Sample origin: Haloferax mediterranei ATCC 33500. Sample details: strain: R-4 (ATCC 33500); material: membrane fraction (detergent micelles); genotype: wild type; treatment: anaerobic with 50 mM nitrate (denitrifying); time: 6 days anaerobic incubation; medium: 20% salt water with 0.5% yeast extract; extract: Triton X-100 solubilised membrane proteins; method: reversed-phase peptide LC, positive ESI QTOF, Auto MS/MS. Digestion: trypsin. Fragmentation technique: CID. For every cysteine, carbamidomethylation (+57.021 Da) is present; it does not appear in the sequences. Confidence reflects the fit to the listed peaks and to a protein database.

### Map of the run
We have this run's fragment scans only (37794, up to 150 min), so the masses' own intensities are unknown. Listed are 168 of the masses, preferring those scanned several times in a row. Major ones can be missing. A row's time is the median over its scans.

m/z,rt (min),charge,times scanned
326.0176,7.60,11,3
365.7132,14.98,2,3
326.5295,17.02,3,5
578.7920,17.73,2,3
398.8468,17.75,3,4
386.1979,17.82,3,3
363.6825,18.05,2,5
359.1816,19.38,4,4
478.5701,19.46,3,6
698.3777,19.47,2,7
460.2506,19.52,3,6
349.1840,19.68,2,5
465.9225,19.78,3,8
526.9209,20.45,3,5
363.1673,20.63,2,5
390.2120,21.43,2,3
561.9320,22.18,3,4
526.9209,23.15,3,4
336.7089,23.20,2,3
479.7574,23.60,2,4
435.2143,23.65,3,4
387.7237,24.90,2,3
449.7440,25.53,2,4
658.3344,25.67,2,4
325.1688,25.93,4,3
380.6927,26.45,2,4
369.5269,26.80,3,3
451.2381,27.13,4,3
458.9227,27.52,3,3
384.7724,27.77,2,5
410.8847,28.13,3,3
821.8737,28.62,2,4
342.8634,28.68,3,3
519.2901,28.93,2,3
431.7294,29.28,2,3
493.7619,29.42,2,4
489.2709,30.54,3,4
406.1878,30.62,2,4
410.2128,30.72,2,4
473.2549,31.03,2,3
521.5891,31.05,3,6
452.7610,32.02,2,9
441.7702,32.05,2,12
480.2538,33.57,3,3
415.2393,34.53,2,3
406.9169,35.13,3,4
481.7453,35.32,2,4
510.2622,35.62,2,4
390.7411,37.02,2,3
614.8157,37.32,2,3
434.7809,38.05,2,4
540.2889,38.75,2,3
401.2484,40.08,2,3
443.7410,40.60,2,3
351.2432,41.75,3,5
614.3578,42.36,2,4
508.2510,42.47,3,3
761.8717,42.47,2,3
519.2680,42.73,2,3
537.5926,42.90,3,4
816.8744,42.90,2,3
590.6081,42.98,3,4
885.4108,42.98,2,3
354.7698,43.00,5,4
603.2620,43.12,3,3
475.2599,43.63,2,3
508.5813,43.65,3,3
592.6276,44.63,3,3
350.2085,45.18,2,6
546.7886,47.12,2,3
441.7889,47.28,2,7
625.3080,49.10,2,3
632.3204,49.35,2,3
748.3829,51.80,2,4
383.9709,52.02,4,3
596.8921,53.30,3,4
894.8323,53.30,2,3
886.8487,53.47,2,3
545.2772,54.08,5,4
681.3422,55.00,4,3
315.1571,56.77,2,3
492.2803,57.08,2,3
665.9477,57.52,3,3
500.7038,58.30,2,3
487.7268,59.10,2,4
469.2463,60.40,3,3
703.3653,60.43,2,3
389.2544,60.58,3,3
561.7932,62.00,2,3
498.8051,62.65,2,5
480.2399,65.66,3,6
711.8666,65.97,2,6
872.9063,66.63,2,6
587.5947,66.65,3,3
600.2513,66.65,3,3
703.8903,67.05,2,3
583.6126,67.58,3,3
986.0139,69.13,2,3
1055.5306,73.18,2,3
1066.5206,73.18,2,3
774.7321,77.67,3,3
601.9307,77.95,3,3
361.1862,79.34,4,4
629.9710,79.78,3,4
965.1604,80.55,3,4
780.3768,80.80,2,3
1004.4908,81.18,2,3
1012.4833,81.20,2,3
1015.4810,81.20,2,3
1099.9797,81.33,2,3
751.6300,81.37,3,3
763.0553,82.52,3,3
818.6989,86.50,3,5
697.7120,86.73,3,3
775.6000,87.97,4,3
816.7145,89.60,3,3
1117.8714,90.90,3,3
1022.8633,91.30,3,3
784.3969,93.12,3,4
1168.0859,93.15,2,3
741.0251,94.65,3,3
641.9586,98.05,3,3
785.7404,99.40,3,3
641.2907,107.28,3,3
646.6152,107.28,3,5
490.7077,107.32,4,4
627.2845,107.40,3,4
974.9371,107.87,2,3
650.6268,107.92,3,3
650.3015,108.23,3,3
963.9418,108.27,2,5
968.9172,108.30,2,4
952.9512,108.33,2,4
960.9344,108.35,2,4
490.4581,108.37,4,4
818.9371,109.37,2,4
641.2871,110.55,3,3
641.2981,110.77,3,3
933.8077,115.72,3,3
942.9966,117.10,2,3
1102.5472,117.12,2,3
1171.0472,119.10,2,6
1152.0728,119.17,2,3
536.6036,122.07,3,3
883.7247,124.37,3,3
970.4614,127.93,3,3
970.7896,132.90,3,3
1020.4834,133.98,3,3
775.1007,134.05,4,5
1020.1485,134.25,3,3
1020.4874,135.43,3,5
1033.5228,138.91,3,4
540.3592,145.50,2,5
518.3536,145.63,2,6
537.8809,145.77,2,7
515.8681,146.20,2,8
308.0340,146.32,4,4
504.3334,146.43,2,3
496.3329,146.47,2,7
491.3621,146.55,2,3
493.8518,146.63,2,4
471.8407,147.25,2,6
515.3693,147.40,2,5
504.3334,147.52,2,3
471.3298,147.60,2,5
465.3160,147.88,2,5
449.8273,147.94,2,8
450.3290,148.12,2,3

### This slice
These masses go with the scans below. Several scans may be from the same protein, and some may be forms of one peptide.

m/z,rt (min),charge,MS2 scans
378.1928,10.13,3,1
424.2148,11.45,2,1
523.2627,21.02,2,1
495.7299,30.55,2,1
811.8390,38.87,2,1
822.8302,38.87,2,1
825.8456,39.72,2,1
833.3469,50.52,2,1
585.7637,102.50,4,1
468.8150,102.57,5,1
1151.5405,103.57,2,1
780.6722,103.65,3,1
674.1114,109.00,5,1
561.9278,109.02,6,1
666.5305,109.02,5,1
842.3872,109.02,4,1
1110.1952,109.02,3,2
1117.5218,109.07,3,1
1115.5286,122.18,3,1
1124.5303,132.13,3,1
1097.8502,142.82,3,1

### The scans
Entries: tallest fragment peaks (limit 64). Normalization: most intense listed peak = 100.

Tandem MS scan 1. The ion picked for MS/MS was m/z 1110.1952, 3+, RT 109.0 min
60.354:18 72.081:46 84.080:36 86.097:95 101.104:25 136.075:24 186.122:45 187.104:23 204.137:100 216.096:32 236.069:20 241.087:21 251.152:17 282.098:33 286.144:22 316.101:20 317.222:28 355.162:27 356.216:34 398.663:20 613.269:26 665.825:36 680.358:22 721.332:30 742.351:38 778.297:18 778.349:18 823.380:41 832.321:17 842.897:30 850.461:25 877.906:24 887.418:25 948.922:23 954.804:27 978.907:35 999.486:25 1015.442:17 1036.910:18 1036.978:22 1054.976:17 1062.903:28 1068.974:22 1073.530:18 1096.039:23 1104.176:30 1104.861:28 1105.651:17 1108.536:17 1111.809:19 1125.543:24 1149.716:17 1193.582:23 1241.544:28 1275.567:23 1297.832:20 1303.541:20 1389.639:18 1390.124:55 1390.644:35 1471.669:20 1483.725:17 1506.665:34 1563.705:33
Possible sequences:
#1 ILEEGEEARDELVAEAEDHIDDAVEYAIGK | strong
Source protein: ATP synthase subunit H (atpH, I3R1C5)
Annotated peaks: 72.081 [immonium V]; 84.080 [immonium K-NH3]; 86.097 [immonium L/I]; 136.075 [immonium Y]; 186.122 [y2-H2O]; 187.104 [y2-NH3]; 204.137 [y2]; 317.222 [y3]; 356.216 [b3]; 665.825 [y12^2]; 680.358 [y6]; 742.351 [b13^2]; 823.380 [y15^2]; 850.461 [y8]; 877.906 [b16^2]; 1104.176 [precursor-H2O^3]; 1193.582 [y11]; 1275.567 [b23^2]; 1389.639 [b25^2]; 1483.725 [b13]; 1506.665 [b27^2]

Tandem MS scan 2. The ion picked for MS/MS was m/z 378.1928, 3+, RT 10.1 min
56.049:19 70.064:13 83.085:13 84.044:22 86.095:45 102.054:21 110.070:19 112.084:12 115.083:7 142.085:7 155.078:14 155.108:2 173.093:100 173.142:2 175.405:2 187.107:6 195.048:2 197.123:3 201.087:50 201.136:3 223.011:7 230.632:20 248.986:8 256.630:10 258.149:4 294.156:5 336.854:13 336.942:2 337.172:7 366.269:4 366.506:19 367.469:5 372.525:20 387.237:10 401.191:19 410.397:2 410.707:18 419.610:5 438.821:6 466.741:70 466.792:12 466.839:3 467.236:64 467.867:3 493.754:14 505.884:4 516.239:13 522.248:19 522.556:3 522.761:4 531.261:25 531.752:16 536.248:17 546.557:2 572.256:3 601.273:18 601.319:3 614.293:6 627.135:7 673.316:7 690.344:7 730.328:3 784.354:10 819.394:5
Possible sequences:
#1 AEIETERER | very strong
Source protein: ATP synthase subunit H (atpH, I3R1C5)
Annotated peaks: 84.044 [immonium E-H2O]; 86.095 [immonium L/I]; 102.054 [immonium E]; 173.093 [a2]; 201.087 [b2]; 230.632 [y3^2]; 337.172 [y5-NH3^2]; 401.191 [y6-H2O^2]; 466.741 [y7^2]; 516.239 [internal-ETER]; 522.248 [y8-H2O^2]; 522.761 [y8-NH3^2]; 531.261 [y8^2]; 673.316 [b6]; 690.344 [y5]; 819.394 [y6]

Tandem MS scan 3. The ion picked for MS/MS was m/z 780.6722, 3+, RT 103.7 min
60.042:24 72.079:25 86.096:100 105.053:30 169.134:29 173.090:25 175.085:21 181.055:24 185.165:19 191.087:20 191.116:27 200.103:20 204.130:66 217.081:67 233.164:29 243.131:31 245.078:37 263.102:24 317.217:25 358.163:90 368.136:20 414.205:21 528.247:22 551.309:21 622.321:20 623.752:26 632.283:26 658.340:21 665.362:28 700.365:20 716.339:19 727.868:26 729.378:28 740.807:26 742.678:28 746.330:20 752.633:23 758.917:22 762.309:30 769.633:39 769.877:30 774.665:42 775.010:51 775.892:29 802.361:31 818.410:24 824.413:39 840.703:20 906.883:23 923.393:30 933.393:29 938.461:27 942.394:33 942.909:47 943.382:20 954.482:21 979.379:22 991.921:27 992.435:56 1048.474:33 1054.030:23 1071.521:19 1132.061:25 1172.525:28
Possible sequences:
#1 DELVAEAEDHIDDAVEYAIGK + a calcium ion in place of two protons (+37.947 Da) (site open) | weak
Source protein: ATP synthase subunit H (atpH, I3R1C5), if the peptide is right
Annotated peaks: 72.079 [immonium V]; 86.096 [immonium L/I]; 204.130 [y2]; 217.081 [a2]; 245.078 [b2]; 317.217 [y3]; 358.163 [b3]; 551.309 [y5]; 774.665 [precursor-H2O^3]; 775.010 [precursor-NH3^3]; 906.883 [y16^2]; 933.393 [y17-H2O^2]; 942.394 [y17^2]; 991.921 [y18^2]; 1048.474 [y19^2]

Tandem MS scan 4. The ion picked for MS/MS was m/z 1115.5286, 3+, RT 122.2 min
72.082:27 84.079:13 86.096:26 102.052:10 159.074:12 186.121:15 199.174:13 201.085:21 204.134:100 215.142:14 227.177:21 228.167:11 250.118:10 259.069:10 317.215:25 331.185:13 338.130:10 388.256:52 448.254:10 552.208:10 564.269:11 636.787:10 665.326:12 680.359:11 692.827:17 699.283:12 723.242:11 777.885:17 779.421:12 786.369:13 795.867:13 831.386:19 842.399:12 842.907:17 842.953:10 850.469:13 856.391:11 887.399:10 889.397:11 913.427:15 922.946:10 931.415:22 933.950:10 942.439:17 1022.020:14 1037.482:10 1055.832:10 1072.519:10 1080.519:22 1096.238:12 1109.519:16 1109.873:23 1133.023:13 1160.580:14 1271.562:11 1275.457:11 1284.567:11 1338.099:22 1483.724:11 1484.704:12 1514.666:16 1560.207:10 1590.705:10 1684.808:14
Against scan 1, the neutral mass is about 16.00 Da heavier. Recurring here: that scan's b13, y2, y3, y6 and y8. Shifted by that mass, divided by the ion's charge: that scan's b27^2 to 1514.666, y15^2 to 831.386.
Possible sequences:
#1 ILEEGEEARDELVAEAEDH(ox)IDDAVEYAIGK | moderate
Source protein: ATP synthase subunit H (atpH, I3R1C5), if the peptide is right
Annotated peaks: 72.082 [immonium V]; 84.079 [immonium K-NH3]; 86.096 [immonium L/I]; 186.121 [y4-NH3^2]; 201.085 [internal-EA]; 204.134 [y2]; 227.177 [b2]; 317.215 [y3]; 388.256 [y4]; 665.326 [y12-NH3^2]; 680.359 [y6]; 692.827 [b12^2]; 777.885 [b14^2]; 779.421 [y7]; 795.867 [y14^2]; 831.386 [y15^2]; 842.399 [b15^2]; 842.907 [b15^2 isotope]; 850.469 [y8]; 887.399 [y16-NH3^2]; 931.415 [y17^2]; 933.950 [b17-NH3^2]; 942.439 [b17^2]; 1037.482 [y19^2]; 1080.519 [y10]; 1109.519 [precursor-H2O^3]; 1109.873 [precursor-NH3^3]; 1133.023 [b20^2]; 1271.562 [b11]; 1483.724 [b13]; 1514.666 [b27^2]; 1590.705 [y14]

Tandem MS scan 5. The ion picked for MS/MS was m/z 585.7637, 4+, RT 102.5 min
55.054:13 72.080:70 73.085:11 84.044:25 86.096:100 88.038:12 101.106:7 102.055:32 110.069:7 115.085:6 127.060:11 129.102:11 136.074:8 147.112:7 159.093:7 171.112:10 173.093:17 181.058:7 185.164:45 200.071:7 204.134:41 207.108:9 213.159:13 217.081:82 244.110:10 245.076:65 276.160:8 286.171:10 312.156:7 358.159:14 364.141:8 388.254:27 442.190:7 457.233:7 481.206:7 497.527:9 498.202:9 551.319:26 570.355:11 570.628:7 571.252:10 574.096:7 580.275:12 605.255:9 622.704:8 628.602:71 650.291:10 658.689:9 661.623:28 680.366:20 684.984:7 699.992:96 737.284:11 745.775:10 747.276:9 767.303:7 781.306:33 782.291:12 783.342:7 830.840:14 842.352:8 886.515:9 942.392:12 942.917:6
Against scan 1, this peptide measures about 988.54 Da lighter. Shared peaks include that scan's y2 and y6. Shifted by that mass, divided by the ion's charge: that scan's b23^2 to 781.306 (b14^2 here).
Possible sequences:
#1 DELVAEAEDHIDDAVEYAIGK and a potassium ion in place of a proton (+37.956 Da), position not fixed by the fragments | strong
Source protein: ATP synthase subunit H (atpH, I3R1C5)
Annotated peaks: 72.080 [immonium V]; 84.044 [immonium E-H2O]; 86.096 [immonium L/I]; 88.038 [a1]; 101.106 [immonium K]; 102.055 [immonium E]; 110.069 [immonium H]; 129.102 [y1-H2O]; 136.074 [immonium Y]; 147.112 [y1]; 171.112 [internal-VA]; 185.164 [internal-LV-CO]; 204.134 [y2]; 213.159 [internal-LV]; 217.081 [a2]; 245.076 [b2]; 276.160 [y5^2]; 358.159 [b3]; 388.254 [y4]; 457.233 [b4]; 551.319 [y5]; 628.602 [y17^3]; 661.623 [y18^3]; 680.366 [y6]; 745.775 [b13^2]; 781.306 [b14^2]; 830.840 [b15^2]; 842.352 [y15^2]; 942.392 [y17^2]

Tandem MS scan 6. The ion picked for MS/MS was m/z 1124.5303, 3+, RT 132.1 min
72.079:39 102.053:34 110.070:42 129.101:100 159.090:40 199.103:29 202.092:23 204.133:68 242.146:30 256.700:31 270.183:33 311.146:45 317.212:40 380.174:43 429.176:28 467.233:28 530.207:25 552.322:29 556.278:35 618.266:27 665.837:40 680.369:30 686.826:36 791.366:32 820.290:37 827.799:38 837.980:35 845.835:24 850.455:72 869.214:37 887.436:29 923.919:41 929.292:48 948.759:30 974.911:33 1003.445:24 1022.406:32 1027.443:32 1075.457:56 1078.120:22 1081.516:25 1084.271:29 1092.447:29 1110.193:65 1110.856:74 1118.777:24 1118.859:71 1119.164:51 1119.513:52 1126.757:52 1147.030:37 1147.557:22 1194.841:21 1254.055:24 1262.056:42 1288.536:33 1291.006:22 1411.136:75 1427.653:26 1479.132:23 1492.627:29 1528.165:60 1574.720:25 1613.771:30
Possible sequences:
#1 (carb)-ILEEGEEARDELVAEAEDHIDDAVEYAIGK | very weak
Source protein: ATP synthase subunit H (atpH, I3R1C5), if the peptide is right
Annotated peaks: 72.079 [immonium V]; 102.053 [immonium E]; 110.070 [immonium H]; 129.101 [a1]; 204.133 [y2]; 270.183 [b2]; 665.837 [y12^2]; 680.369 [y6]; 850.455 [y8]; 1118.859 [precursor-NH3^3]; 1411.136 [b25^2]; 1427.653 [b12]; 1528.165 [b27^2]; 1574.720 [y14]

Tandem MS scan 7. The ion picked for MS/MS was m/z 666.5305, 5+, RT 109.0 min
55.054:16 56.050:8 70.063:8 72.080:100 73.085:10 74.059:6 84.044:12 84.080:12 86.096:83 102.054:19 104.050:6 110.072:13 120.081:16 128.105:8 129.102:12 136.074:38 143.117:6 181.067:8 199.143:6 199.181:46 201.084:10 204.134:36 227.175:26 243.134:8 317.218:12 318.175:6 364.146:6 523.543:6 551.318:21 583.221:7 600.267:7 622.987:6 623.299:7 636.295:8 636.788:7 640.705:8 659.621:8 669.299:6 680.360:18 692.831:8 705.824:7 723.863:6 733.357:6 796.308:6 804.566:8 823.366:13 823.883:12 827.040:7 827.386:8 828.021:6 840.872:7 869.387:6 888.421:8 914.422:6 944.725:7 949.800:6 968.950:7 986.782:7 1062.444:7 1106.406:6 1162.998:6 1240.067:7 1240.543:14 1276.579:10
Same neutral mass as scan 1, at another charge and at about the same time. The peaks in common include that scan's y2, y3 and y6.
Possible sequences:
#1 ILEEGEEARDELVAEAEDHIDDAVEYAIGK | strong
Source protein: ATP synthase subunit H (atpH, I3R1C5)
Annotated peaks: 72.080 [immonium V]; 73.085 [immonium V isotope]; 74.059 [y1^2]; 84.044 [immonium E-H2O]; 84.080 [immonium K-NH3]; 86.096 [immonium L/I]; 102.054 [immonium E]; 110.072 [immonium H]; 129.102 [y1-H2O]; 136.074 [immonium Y]; 199.181 [a2]; 204.134 [y2]; 227.175 [b2]; 243.134 [internal-LE]; 317.218 [y3]; 551.318 [y5]; 636.295 [b11^2]; 680.360 [y6]; 692.831 [b12^2]; 733.357 [b13-H2O^2]; 827.040 [b22^3]; 914.422 [y17-H2O^2]; 1240.067 [b22^2]

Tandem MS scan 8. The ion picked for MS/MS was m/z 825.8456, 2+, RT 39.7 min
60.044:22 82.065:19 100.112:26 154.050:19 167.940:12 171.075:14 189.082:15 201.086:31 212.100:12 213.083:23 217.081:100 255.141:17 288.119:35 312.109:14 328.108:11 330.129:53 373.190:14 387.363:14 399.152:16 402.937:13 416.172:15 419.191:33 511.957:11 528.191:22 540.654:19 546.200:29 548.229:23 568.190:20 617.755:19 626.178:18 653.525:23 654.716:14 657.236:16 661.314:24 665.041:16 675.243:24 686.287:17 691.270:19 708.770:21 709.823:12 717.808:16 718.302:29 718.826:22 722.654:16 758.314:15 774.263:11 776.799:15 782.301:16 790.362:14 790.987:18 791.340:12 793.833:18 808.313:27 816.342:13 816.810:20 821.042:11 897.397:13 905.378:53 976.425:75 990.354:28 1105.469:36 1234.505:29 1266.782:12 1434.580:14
Possible sequences:
#1 SEAEEEADELES(fo)ER | strong
Source protein: ATP synthase subunit H (atpH, I3R1C5)
Annotated peaks: 60.044 [a1]; 201.086 [internal-EA]; 217.081 [b2]; 288.119 [b3]; 330.129 [internal-EAE]; 399.152 [b4-H2O]; 419.191 [y3]; 528.191 [b5-H2O]; 546.200 [b5]; 548.229 [y4]; 617.755 [y10^2]; 657.236 [b6-H2O]; 661.314 [y5]; 675.243 [b6]; 717.808 [y12^2]; 790.362 [y6]; 905.378 [y7]; 976.425 [y8]; 990.354 [b9]; 1105.469 [y9]; 1234.505 [y10]; 1434.580 [y12]

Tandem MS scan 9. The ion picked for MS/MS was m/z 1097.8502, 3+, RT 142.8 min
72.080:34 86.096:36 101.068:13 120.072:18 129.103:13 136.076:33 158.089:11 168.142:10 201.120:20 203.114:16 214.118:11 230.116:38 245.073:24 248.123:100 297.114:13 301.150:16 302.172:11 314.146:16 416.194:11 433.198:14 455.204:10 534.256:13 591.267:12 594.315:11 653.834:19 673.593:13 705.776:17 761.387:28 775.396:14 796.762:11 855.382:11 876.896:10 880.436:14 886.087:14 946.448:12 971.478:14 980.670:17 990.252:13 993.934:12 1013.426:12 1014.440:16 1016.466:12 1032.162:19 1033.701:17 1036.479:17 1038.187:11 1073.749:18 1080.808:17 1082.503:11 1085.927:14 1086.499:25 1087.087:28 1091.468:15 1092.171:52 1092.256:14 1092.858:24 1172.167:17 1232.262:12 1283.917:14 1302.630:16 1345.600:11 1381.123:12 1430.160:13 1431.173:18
Possible sequences:
#1 DELVAEAEDHIDDAVEYAIGKFEEAVNAQT | weak
Source protein: ATP synthase subunit H (atpH, I3R1C5), if the peptide is right
Annotated peaks: 72.080 [immonium V]; 86.096 [immonium L/I]; 136.076 [immonium Y]; 230.116 [y2-H2O]; 245.073 [b2]; 248.123 [y2]; 301.150 [y3-H2O]; 314.146 [internal-NAQ]; 433.198 [y4]; 534.256 [internal-KFEE]; 653.834 [y12^2]; 1091.468 [b10-H2O]; 1092.171 [precursor-NH3^3]; 1430.160 [b26^2]

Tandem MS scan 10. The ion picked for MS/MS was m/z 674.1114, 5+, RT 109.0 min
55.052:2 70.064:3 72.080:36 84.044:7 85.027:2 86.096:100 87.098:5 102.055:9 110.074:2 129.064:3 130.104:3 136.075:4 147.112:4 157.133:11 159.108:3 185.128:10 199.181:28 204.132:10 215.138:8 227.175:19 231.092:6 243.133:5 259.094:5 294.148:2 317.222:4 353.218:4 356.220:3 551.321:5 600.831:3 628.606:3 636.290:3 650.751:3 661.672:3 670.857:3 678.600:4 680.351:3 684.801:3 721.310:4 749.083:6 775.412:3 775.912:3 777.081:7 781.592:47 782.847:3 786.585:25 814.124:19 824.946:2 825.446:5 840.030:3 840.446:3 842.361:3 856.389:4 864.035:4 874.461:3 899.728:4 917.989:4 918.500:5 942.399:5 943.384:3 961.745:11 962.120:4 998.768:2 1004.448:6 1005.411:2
Possible sequences:
#1 ILEEGEEARDELVAEAEDHIDDAVEYAIGK + a calcium ion in place of two protons (+37.947 Da) (site open) | weak
Source protein: ATP synthase subunit H (atpH, I3R1C5), if the peptide is right
Annotated peaks: 72.080 [immonium V]; 84.044 [immonium E-H2O]; 86.096 [immonium L/I]; 102.055 [immonium E]; 110.074 [immonium H]; 136.075 [immonium Y]; 147.112 [y1]; 157.133 [internal-AI-CO]; 185.128 [internal-AI]; 199.181 [a2]; 204.132 [y2]; 215.138 [internal-LE-CO]; 227.175 [b2]; 243.133 [internal-LE]; 259.094 [internal-EE]; 317.222 [y3]; 356.220 [b3]; 551.321 [y5]; 628.606 [y17^3]; 636.290 [b11^2]; 680.351 [y6]; 684.801 [y12^2]; 842.361 [y15^2]; 856.389 [y23^3]; 942.399 [y17^2]; 1004.448 [y27^3]

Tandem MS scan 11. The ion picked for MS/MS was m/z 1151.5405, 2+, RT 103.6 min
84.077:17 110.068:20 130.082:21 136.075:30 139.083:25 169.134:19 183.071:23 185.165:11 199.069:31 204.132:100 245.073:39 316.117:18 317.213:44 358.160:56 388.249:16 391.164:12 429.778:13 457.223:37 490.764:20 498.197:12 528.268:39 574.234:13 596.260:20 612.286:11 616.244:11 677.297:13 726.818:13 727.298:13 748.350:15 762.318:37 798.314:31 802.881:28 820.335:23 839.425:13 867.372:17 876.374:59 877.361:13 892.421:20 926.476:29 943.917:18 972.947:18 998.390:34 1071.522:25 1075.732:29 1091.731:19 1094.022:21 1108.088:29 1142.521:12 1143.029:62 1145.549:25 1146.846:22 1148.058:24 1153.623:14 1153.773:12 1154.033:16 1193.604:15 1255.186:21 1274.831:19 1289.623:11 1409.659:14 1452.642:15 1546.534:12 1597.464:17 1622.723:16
Relative to scan 5, the neutral mass is about 37.96 Da lighter. The peaks in common include that scan's b2, b3, b4, y2 and y4. Shifted by that mass, divided by the ion's charge: scan 5's b14^2 to 762.318.
Possible sequences:
#1 DELVAEAEDHIDDAVEYAIGK | very strong
Source protein: ATP synthase subunit H (atpH, I3R1C5)
Annotated peaks: 110.068 [immonium H]; 130.082 [y1-NH3]; 136.075 [immonium Y]; 204.132 [y2]; 245.073 [b2]; 317.213 [y3]; 358.160 [b3]; 388.249 [y4]; 457.223 [b4]; 528.268 [b5]; 726.818 [b13^2]; 762.318 [b14^2]; 867.372 [b16-H2O^2]; 876.374 [b16^2]; 972.947 [y18^2]; 1094.022 [y20^2]; 1142.521 [precursor-H2O^2]; 1143.029 [precursor-NH3^2]; 1193.604 [y11]; 1622.723 [b15]

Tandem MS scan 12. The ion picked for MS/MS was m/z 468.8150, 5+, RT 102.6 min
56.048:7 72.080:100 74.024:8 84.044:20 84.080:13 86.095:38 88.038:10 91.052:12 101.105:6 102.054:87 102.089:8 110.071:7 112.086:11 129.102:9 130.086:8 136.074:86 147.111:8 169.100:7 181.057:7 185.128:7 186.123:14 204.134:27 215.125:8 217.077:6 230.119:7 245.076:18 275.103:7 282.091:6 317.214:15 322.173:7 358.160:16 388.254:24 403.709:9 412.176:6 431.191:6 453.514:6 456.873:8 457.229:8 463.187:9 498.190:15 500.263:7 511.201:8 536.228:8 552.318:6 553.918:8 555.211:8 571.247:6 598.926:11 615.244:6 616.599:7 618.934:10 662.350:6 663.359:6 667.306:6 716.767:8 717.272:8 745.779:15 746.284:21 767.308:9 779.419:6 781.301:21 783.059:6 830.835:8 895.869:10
Same neutral mass as scan 5, in a different charge state and at about the same time. A modification may sit on another residue here, which would move the fragments between the two sites. The peaks in common include scan 5's b3, b4, b13^2, b14^2, b15^2, y1, y2 and y4.
Possible sequences:
#1 DELVAEAEDHIDDAVEYAIGK, carrying a potassium ion in place of a proton (+37.956 Da) at an undetermined site | strong
Source protein: ATP synthase subunit H (atpH, I3R1C5)
Annotated peaks: 72.080 [immonium V]; 84.044 [immonium E-H2O]; 84.080 [immonium K-NH3]; 86.095 [immonium L/I]; 88.038 [a1]; 101.105 [immonium K]; 102.054 [immonium E]; 110.071 [immonium H]; 129.102 [y1-H2O]; 130.086 [y1-NH3]; 136.074 [immonium Y]; 147.111 [y1]; 185.128 [internal-AI]; 186.123 [y2-H2O]; 204.134 [y2]; 217.077 [a2]; 245.076 [b2]; 317.214 [y3]; 358.160 [b3]; 388.254 [y4]; 457.229 [b4]; 662.350 [y6-H2O]; 745.779 [b13^2]; 746.284 [b13^2 isotope]; 779.419 [y7]; 781.301 [b14^2]; 830.835 [b15^2]

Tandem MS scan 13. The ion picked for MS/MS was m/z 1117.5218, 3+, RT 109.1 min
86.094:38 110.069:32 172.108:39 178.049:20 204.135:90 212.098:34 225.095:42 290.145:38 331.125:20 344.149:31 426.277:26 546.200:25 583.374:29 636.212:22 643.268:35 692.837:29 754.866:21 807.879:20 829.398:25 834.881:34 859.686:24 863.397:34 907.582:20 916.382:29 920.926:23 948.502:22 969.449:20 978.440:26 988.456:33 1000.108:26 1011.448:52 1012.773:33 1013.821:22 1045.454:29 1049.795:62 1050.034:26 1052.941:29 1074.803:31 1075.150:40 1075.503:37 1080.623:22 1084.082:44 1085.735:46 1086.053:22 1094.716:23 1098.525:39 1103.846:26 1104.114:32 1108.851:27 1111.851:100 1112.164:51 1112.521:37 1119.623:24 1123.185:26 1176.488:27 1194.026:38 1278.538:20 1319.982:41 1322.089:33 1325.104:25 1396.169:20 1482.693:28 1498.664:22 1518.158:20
Possible sequences:
#1 ILEEGEEARDELVAEAEDHIDDAVEYAIGK with a sodium ion in place of a proton (+21.982 Da) (unlocalised) | weak
Source protein: ATP synthase subunit H (atpH, I3R1C5), if the peptide is right
Annotated peaks: 86.094 [immonium L/I]; 110.069 [immonium H]; 204.135 [y2]; 692.837 [b12^2]; 1111.851 [precursor-NH3^3]

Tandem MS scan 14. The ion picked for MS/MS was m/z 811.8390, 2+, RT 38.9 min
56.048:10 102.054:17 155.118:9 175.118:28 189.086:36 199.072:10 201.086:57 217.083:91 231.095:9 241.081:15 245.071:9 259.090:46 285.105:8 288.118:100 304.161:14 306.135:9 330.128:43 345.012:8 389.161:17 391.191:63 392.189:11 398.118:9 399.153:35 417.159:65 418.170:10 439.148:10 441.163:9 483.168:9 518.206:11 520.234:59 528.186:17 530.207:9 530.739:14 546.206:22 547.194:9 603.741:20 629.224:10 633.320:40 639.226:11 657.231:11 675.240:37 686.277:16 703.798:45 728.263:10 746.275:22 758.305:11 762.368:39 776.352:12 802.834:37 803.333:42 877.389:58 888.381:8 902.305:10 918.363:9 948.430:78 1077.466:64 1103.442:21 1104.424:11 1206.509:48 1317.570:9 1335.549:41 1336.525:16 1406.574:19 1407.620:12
Relative to scan 8, the neutral mass is about 28.01 Da lighter. Recurring here: that scan's b2, b3, b5 and b6. Shifted by that mass, divided by the ion's charge: scan 8's y8 to 948.430, y9 to 1077.466, y10 to 1206.509, y12 to 1406.574, y12^2 to 703.798.
Possible sequences:
#1 SEAEEEADELESER | very strong
Source protein: ATP synthase subunit H (atpH, I3R1C5)
Annotated peaks: 102.054 [immonium E]; 175.118 [y1]; 189.086 [a2]; 199.072 [b2-H2O]; 201.086 [internal-EA]; 217.083 [b2]; 231.095 [internal-EE-CO]; 241.081 [internal-EE-H2O]; 259.090 [internal-EE]; 288.118 [b3]; 304.161 [y2]; 330.128 [internal-EAE]; 391.191 [y3]; 399.153 [b4-H2O]; 417.159 [b4]; 518.206 [a5]; 520.234 [y4]; 528.186 [b5-H2O]; 546.206 [b5]; 633.320 [y5]; 657.231 [b6-H2O]; 675.240 [b6]; 703.798 [y12^2]; 728.263 [b7-H2O]; 746.275 [b7]; 762.368 [y6]; 802.834 [precursor-H2O^2]; 803.333 [precursor-NH3^2]; 877.389 [y7]; 948.430 [y8]; 1077.466 [y9]; 1103.442 [b10]; 1206.509 [y10]; 1335.549 [y11]; 1406.574 [y12]

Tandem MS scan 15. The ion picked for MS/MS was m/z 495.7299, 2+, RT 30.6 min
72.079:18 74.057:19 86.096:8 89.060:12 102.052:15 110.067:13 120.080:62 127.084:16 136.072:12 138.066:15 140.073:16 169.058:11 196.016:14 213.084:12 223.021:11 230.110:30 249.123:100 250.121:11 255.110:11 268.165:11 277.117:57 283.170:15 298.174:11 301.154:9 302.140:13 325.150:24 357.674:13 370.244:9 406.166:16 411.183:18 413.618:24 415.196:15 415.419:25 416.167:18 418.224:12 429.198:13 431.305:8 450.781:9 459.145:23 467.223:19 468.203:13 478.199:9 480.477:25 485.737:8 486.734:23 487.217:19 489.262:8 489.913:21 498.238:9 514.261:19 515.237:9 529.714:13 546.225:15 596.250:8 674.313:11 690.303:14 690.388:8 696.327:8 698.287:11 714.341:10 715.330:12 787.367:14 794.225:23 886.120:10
Possible sequences:
#1 FEEAVNAQT(-h2o) | strong
Source protein: ATP synthase subunit H (atpH, I3R1C5)
Annotated peaks: 72.079 [immonium V]; 120.080 [immonium F]; 213.084 [y2-NH3]; 230.110 [y2]; 249.123 [a2]; 277.117 [b2]; 301.154 [y3]; 406.166 [b3]; 415.196 [y4]; 429.198 [internal-EEAV]; 486.734 [precursor-H2O^2]; 487.217 [precursor-NH3^2]; 514.261 [y5]; 690.303 [b6]; 696.327 [y7-H2O]; 714.341 [y7]

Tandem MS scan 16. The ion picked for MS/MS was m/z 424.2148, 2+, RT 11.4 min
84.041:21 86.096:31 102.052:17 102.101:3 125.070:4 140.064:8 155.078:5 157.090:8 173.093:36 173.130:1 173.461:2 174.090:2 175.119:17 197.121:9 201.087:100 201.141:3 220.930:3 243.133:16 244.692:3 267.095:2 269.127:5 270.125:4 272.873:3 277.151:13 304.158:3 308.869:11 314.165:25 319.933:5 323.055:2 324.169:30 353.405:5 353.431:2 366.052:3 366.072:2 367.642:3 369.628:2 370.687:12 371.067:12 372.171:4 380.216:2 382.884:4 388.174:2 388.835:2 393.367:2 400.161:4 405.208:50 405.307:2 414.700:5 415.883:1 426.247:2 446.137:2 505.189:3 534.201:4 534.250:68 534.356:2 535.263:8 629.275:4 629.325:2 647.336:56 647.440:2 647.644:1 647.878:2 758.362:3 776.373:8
Compared with scan 2, the neutral mass is about 285.14 Da lighter. Recurring here: scan 2's b2. Moved by the same mass, divided by the ion's charge: scan 2's y5 to 405.208 (y3 here), y6 to 534.250 (y4 here), y7^2 to 324.169 (y5^2 here).
Possible sequences:
#1 AEIETER | very strong
Source protein: ATP synthase subunit H (atpH, I3R1C5)
Annotated peaks: 86.096 [immonium L/I]; 173.093 [a2]; 175.119 [y1]; 201.087 [b2]; 243.133 [internal-EI]; 304.158 [y2]; 314.165 [b3]; 324.169 [y5^2]; 405.208 [y3]; 534.250 [y4]; 629.325 [y5-H2O]; 647.336 [y5]; 758.362 [y6-H2O]; 776.373 [y6]

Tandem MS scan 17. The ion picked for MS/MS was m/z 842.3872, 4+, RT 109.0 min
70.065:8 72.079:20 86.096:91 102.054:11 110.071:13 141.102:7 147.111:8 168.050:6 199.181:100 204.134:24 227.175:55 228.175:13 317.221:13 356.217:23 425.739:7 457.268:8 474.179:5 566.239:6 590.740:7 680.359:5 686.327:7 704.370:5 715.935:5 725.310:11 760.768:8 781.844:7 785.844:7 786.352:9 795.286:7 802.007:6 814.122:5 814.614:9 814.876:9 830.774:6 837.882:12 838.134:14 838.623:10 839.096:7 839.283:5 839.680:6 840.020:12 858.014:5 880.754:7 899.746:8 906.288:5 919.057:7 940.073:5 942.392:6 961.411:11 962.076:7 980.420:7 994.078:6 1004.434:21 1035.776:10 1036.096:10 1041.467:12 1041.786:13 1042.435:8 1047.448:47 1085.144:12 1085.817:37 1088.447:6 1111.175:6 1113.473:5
Possible sequences:
#1 ILEEGEEARDELVAEAEDHIDDAVEYAIGK with a calcium ion in place of two protons (+37.947 Da) (unlocalised) | weak
Source protein: ATP synthase subunit H (atpH, I3R1C5), if the peptide is right
Annotated peaks: 72.079 [immonium V]; 86.096 [immonium L/I]; 102.054 [immonium E]; 110.071 [immonium H]; 147.111 [y1]; 199.181 [a2]; 204.134 [y2]; 227.175 [b2]; 317.221 [y3]; 356.217 [b3]; 425.739 [y8^2]; 680.359 [y6]; 785.844 [y28^4]; 837.882 [precursor-H2O^4]; 838.134 [precursor-NH3^4]; 839.680 [b22^3]; 840.020 [b22^3 isotope]; 942.392 [y17^2]; 961.411 [y26^3]; 1004.434 [y27^3]; 1047.448 [y28^3]; 1085.144 [y29^3]

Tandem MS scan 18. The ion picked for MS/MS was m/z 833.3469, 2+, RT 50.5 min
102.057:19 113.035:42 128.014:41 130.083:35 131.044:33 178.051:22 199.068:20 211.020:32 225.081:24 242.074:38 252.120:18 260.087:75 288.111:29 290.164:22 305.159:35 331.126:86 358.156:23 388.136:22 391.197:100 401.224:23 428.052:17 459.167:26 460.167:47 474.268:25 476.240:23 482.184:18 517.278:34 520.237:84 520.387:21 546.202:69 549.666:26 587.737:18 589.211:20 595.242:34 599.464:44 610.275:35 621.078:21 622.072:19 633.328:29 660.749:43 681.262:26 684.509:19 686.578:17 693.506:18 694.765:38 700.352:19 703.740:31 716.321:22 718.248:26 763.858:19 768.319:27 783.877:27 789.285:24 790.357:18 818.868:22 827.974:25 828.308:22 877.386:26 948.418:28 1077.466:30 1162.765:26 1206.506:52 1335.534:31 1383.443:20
Compared with scan 14, this peptide measures about 43.02 Da heavier. The peaks in common include scan 14's y3, y4, y5, y7, y8, y9, y10 and y11. Shifted by that mass: scan 14's b3 to 331.126, b4 to 460.167, b5 to 589.211, b6 to 718.248, b7 to 789.285.
Possible sequences:
#1 (carb)-SEAEEEADELESER | strong
Source protein: ATP synthase subunit H (atpH, I3R1C5)
Annotated peaks: 131.044 [b1]; 242.074 [b2-H2O]; 260.087 [b2]; 331.126 [b3]; 388.136 [internal-EEE]; 391.197 [y3]; 459.167 [internal-EAEE]; 460.167 [b4]; 520.237 [y4]; 589.211 [b5]; 595.242 [y10-NH3^2]; 633.328 [y5]; 718.248 [b6]; 768.319 [y13^2]; 789.285 [b7]; 877.386 [y7]; 948.418 [y8]; 1077.466 [y9]; 1206.506 [y10]; 1335.534 [y11]

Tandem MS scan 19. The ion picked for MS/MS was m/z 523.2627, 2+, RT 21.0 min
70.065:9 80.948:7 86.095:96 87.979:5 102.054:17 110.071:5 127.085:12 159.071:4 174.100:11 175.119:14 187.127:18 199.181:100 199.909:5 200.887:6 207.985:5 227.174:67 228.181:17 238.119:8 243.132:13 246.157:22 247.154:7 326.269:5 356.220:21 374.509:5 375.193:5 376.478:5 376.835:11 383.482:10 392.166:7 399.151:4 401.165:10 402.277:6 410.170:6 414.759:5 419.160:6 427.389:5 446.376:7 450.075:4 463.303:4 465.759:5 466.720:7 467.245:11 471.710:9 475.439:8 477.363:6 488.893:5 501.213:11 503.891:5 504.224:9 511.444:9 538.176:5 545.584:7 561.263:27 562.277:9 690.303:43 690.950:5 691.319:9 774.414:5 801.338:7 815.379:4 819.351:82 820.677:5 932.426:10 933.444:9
Possible sequences:
#1 ILEEGEEAR | very strong
Source protein: ATP synthase subunit H (atpH, I3R1C5)
Annotated peaks: 86.095 [immonium L/I]; 102.054 [immonium E]; 175.119 [y1]; 199.181 [a2]; 227.174 [b2]; 243.132 [internal-LE]; 246.157 [y2]; 356.220 [b3]; 375.193 [y3]; 401.165 [y7-H2O^2]; 410.170 [y7^2]; 466.720 [y8^2]; 467.245 [b4-H2O]; 561.263 [y5]; 690.303 [y6]; 801.338 [y7-H2O]; 819.351 [y7]; 932.426 [y8]

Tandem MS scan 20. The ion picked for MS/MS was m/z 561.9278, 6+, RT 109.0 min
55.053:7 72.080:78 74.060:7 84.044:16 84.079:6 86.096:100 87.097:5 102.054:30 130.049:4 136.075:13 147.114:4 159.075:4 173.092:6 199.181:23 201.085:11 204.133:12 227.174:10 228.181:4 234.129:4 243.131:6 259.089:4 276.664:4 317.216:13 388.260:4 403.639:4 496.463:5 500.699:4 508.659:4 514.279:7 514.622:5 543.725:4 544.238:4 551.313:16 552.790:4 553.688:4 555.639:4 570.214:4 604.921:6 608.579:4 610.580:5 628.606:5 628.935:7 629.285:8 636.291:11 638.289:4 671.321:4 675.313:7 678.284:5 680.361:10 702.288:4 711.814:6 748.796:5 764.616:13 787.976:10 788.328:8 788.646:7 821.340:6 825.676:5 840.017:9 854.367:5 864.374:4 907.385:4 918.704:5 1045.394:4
Possible sequences:
#1 ILEEGEEARDELVAEAEDHIDDAVEYAIGK plus a calcium ion in place of two protons (+37.947 Da), site not determined | weak
Source protein: ATP synthase subunit H (atpH, I3R1C5), if the peptide is right
Annotated peaks: 72.080 [immonium V]; 74.060 [y1^2]; 84.044 [immonium E-H2O]; 84.079 [immonium K-NH3]; 86.096 [immonium L/I]; 102.054 [immonium E]; 136.075 [immonium Y]; 147.114 [y1]; 173.092 [internal-EA-CO]; 199.181 [a2]; 201.085 [internal-EA]; 204.133 [y2]; 227.174 [b2]; 243.131 [internal-LE]; 259.089 [internal-EE]; 317.216 [y3]; 388.260 [y4]; 551.313 [y5]; 604.921 [y16^3]; 628.606 [y17^3]; 628.935 [y17^3 isotope]; 636.291 [b11^2]; 671.321 [b6]; 680.361 [y6]

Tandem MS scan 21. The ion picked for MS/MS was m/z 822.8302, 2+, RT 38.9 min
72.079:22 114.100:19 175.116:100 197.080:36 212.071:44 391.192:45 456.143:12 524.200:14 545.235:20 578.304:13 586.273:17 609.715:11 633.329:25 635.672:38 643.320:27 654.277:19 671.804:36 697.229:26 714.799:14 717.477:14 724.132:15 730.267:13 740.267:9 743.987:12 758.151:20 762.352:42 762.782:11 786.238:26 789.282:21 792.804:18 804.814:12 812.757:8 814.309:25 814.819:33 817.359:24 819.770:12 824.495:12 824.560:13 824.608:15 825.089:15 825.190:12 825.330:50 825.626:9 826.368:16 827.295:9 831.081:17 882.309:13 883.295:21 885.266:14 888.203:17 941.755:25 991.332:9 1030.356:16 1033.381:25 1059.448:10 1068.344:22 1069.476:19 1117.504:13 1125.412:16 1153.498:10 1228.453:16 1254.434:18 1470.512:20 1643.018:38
Possible sequences: no confident match

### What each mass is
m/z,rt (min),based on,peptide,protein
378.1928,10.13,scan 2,AEIETERER,atpH
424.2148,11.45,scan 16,AEIETER,atpH
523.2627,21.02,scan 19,ILEEGEEAR,atpH
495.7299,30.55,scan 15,FEEAVNAQT(-h2o),atpH
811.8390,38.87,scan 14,SEAEEEADELESER,atpH
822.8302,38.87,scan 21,unlabelled,-
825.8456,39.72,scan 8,SEAEEEADELES(fo)ER,atpH
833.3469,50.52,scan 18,(carb)-SEAEEEADELESER,atpH
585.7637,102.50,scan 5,"DELVAEAEDHIDDAVEYAIGK plus a potassium ion in place of a proton (+37.956 Da), site not determined",atpH
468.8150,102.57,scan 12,DELVAEAEDHIDDAVEYAIGK with a potassium ion in place of a proton (+37.956 Da) (unlocalised),atpH
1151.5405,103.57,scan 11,DELVAEAEDHIDDAVEYAIGK,atpH
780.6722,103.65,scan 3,"DELVAEAEDHIDDAVEYAIGK plus a calcium ion in place of two protons (+37.947 Da), site not determined (only a guess)","atpH, if the peptide is right"
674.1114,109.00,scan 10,"ILEEGEEARDELVAEAEDHIDDAVEYAIGK and a calcium ion in place of two protons (+37.947 Da), position not fixed by the fragments (only a guess)","atpH, if the peptide is right"
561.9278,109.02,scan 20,"ILEEGEEARDELVAEAEDHIDDAVEYAIGK and a calcium ion in place of two protons (+37.947 Da), position not fixed by the fragments (only a guess)","atpH, if the peptide is right"
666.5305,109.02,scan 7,ILEEGEEARDELVAEAEDHIDDAVEYAIGK,atpH
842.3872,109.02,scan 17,"ILEEGEEARDELVAEAEDHIDDAVEYAIGK, carrying a calcium ion in place of two protons (+37.947 Da) at an undetermined site (only a guess)","atpH, if the peptide is right"
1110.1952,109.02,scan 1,ILEEGEEARDELVAEAEDHIDDAVEYAIGK,atpH
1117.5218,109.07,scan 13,"ILEEGEEARDELVAEAEDHIDDAVEYAIGK and a sodium ion in place of a proton (+21.982 Da), position not fixed by the fragments (only a guess)","atpH, if the peptide is right"
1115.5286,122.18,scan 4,ILEEGEEARDELVAEAEDH(ox)IDDAVEYAIGK (uncertain),"atpH, if the peptide is right"
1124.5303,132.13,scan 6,(carb)-ILEEGEEARDELVAEAEDHIDDAVEYAIGK (only a guess),"atpH, if the peptide is right"
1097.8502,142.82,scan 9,DELVAEAEDHIDDAVEYAIGKFEEAVNAQT (uncertain),"atpH, if the peptide is right"

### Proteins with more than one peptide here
- Scans 1, 2, 5, 7, 8, 11, 12, 14, 15, 16, 18 and 19: 7 peptides of ATP synthase subunit H (atpH, I3R1C5). These scans cover residues 44-57 and 63-110 of its 110 residues. Scans 3, 4, 6, 9, 10, 13, 17 and 20 may belong here too.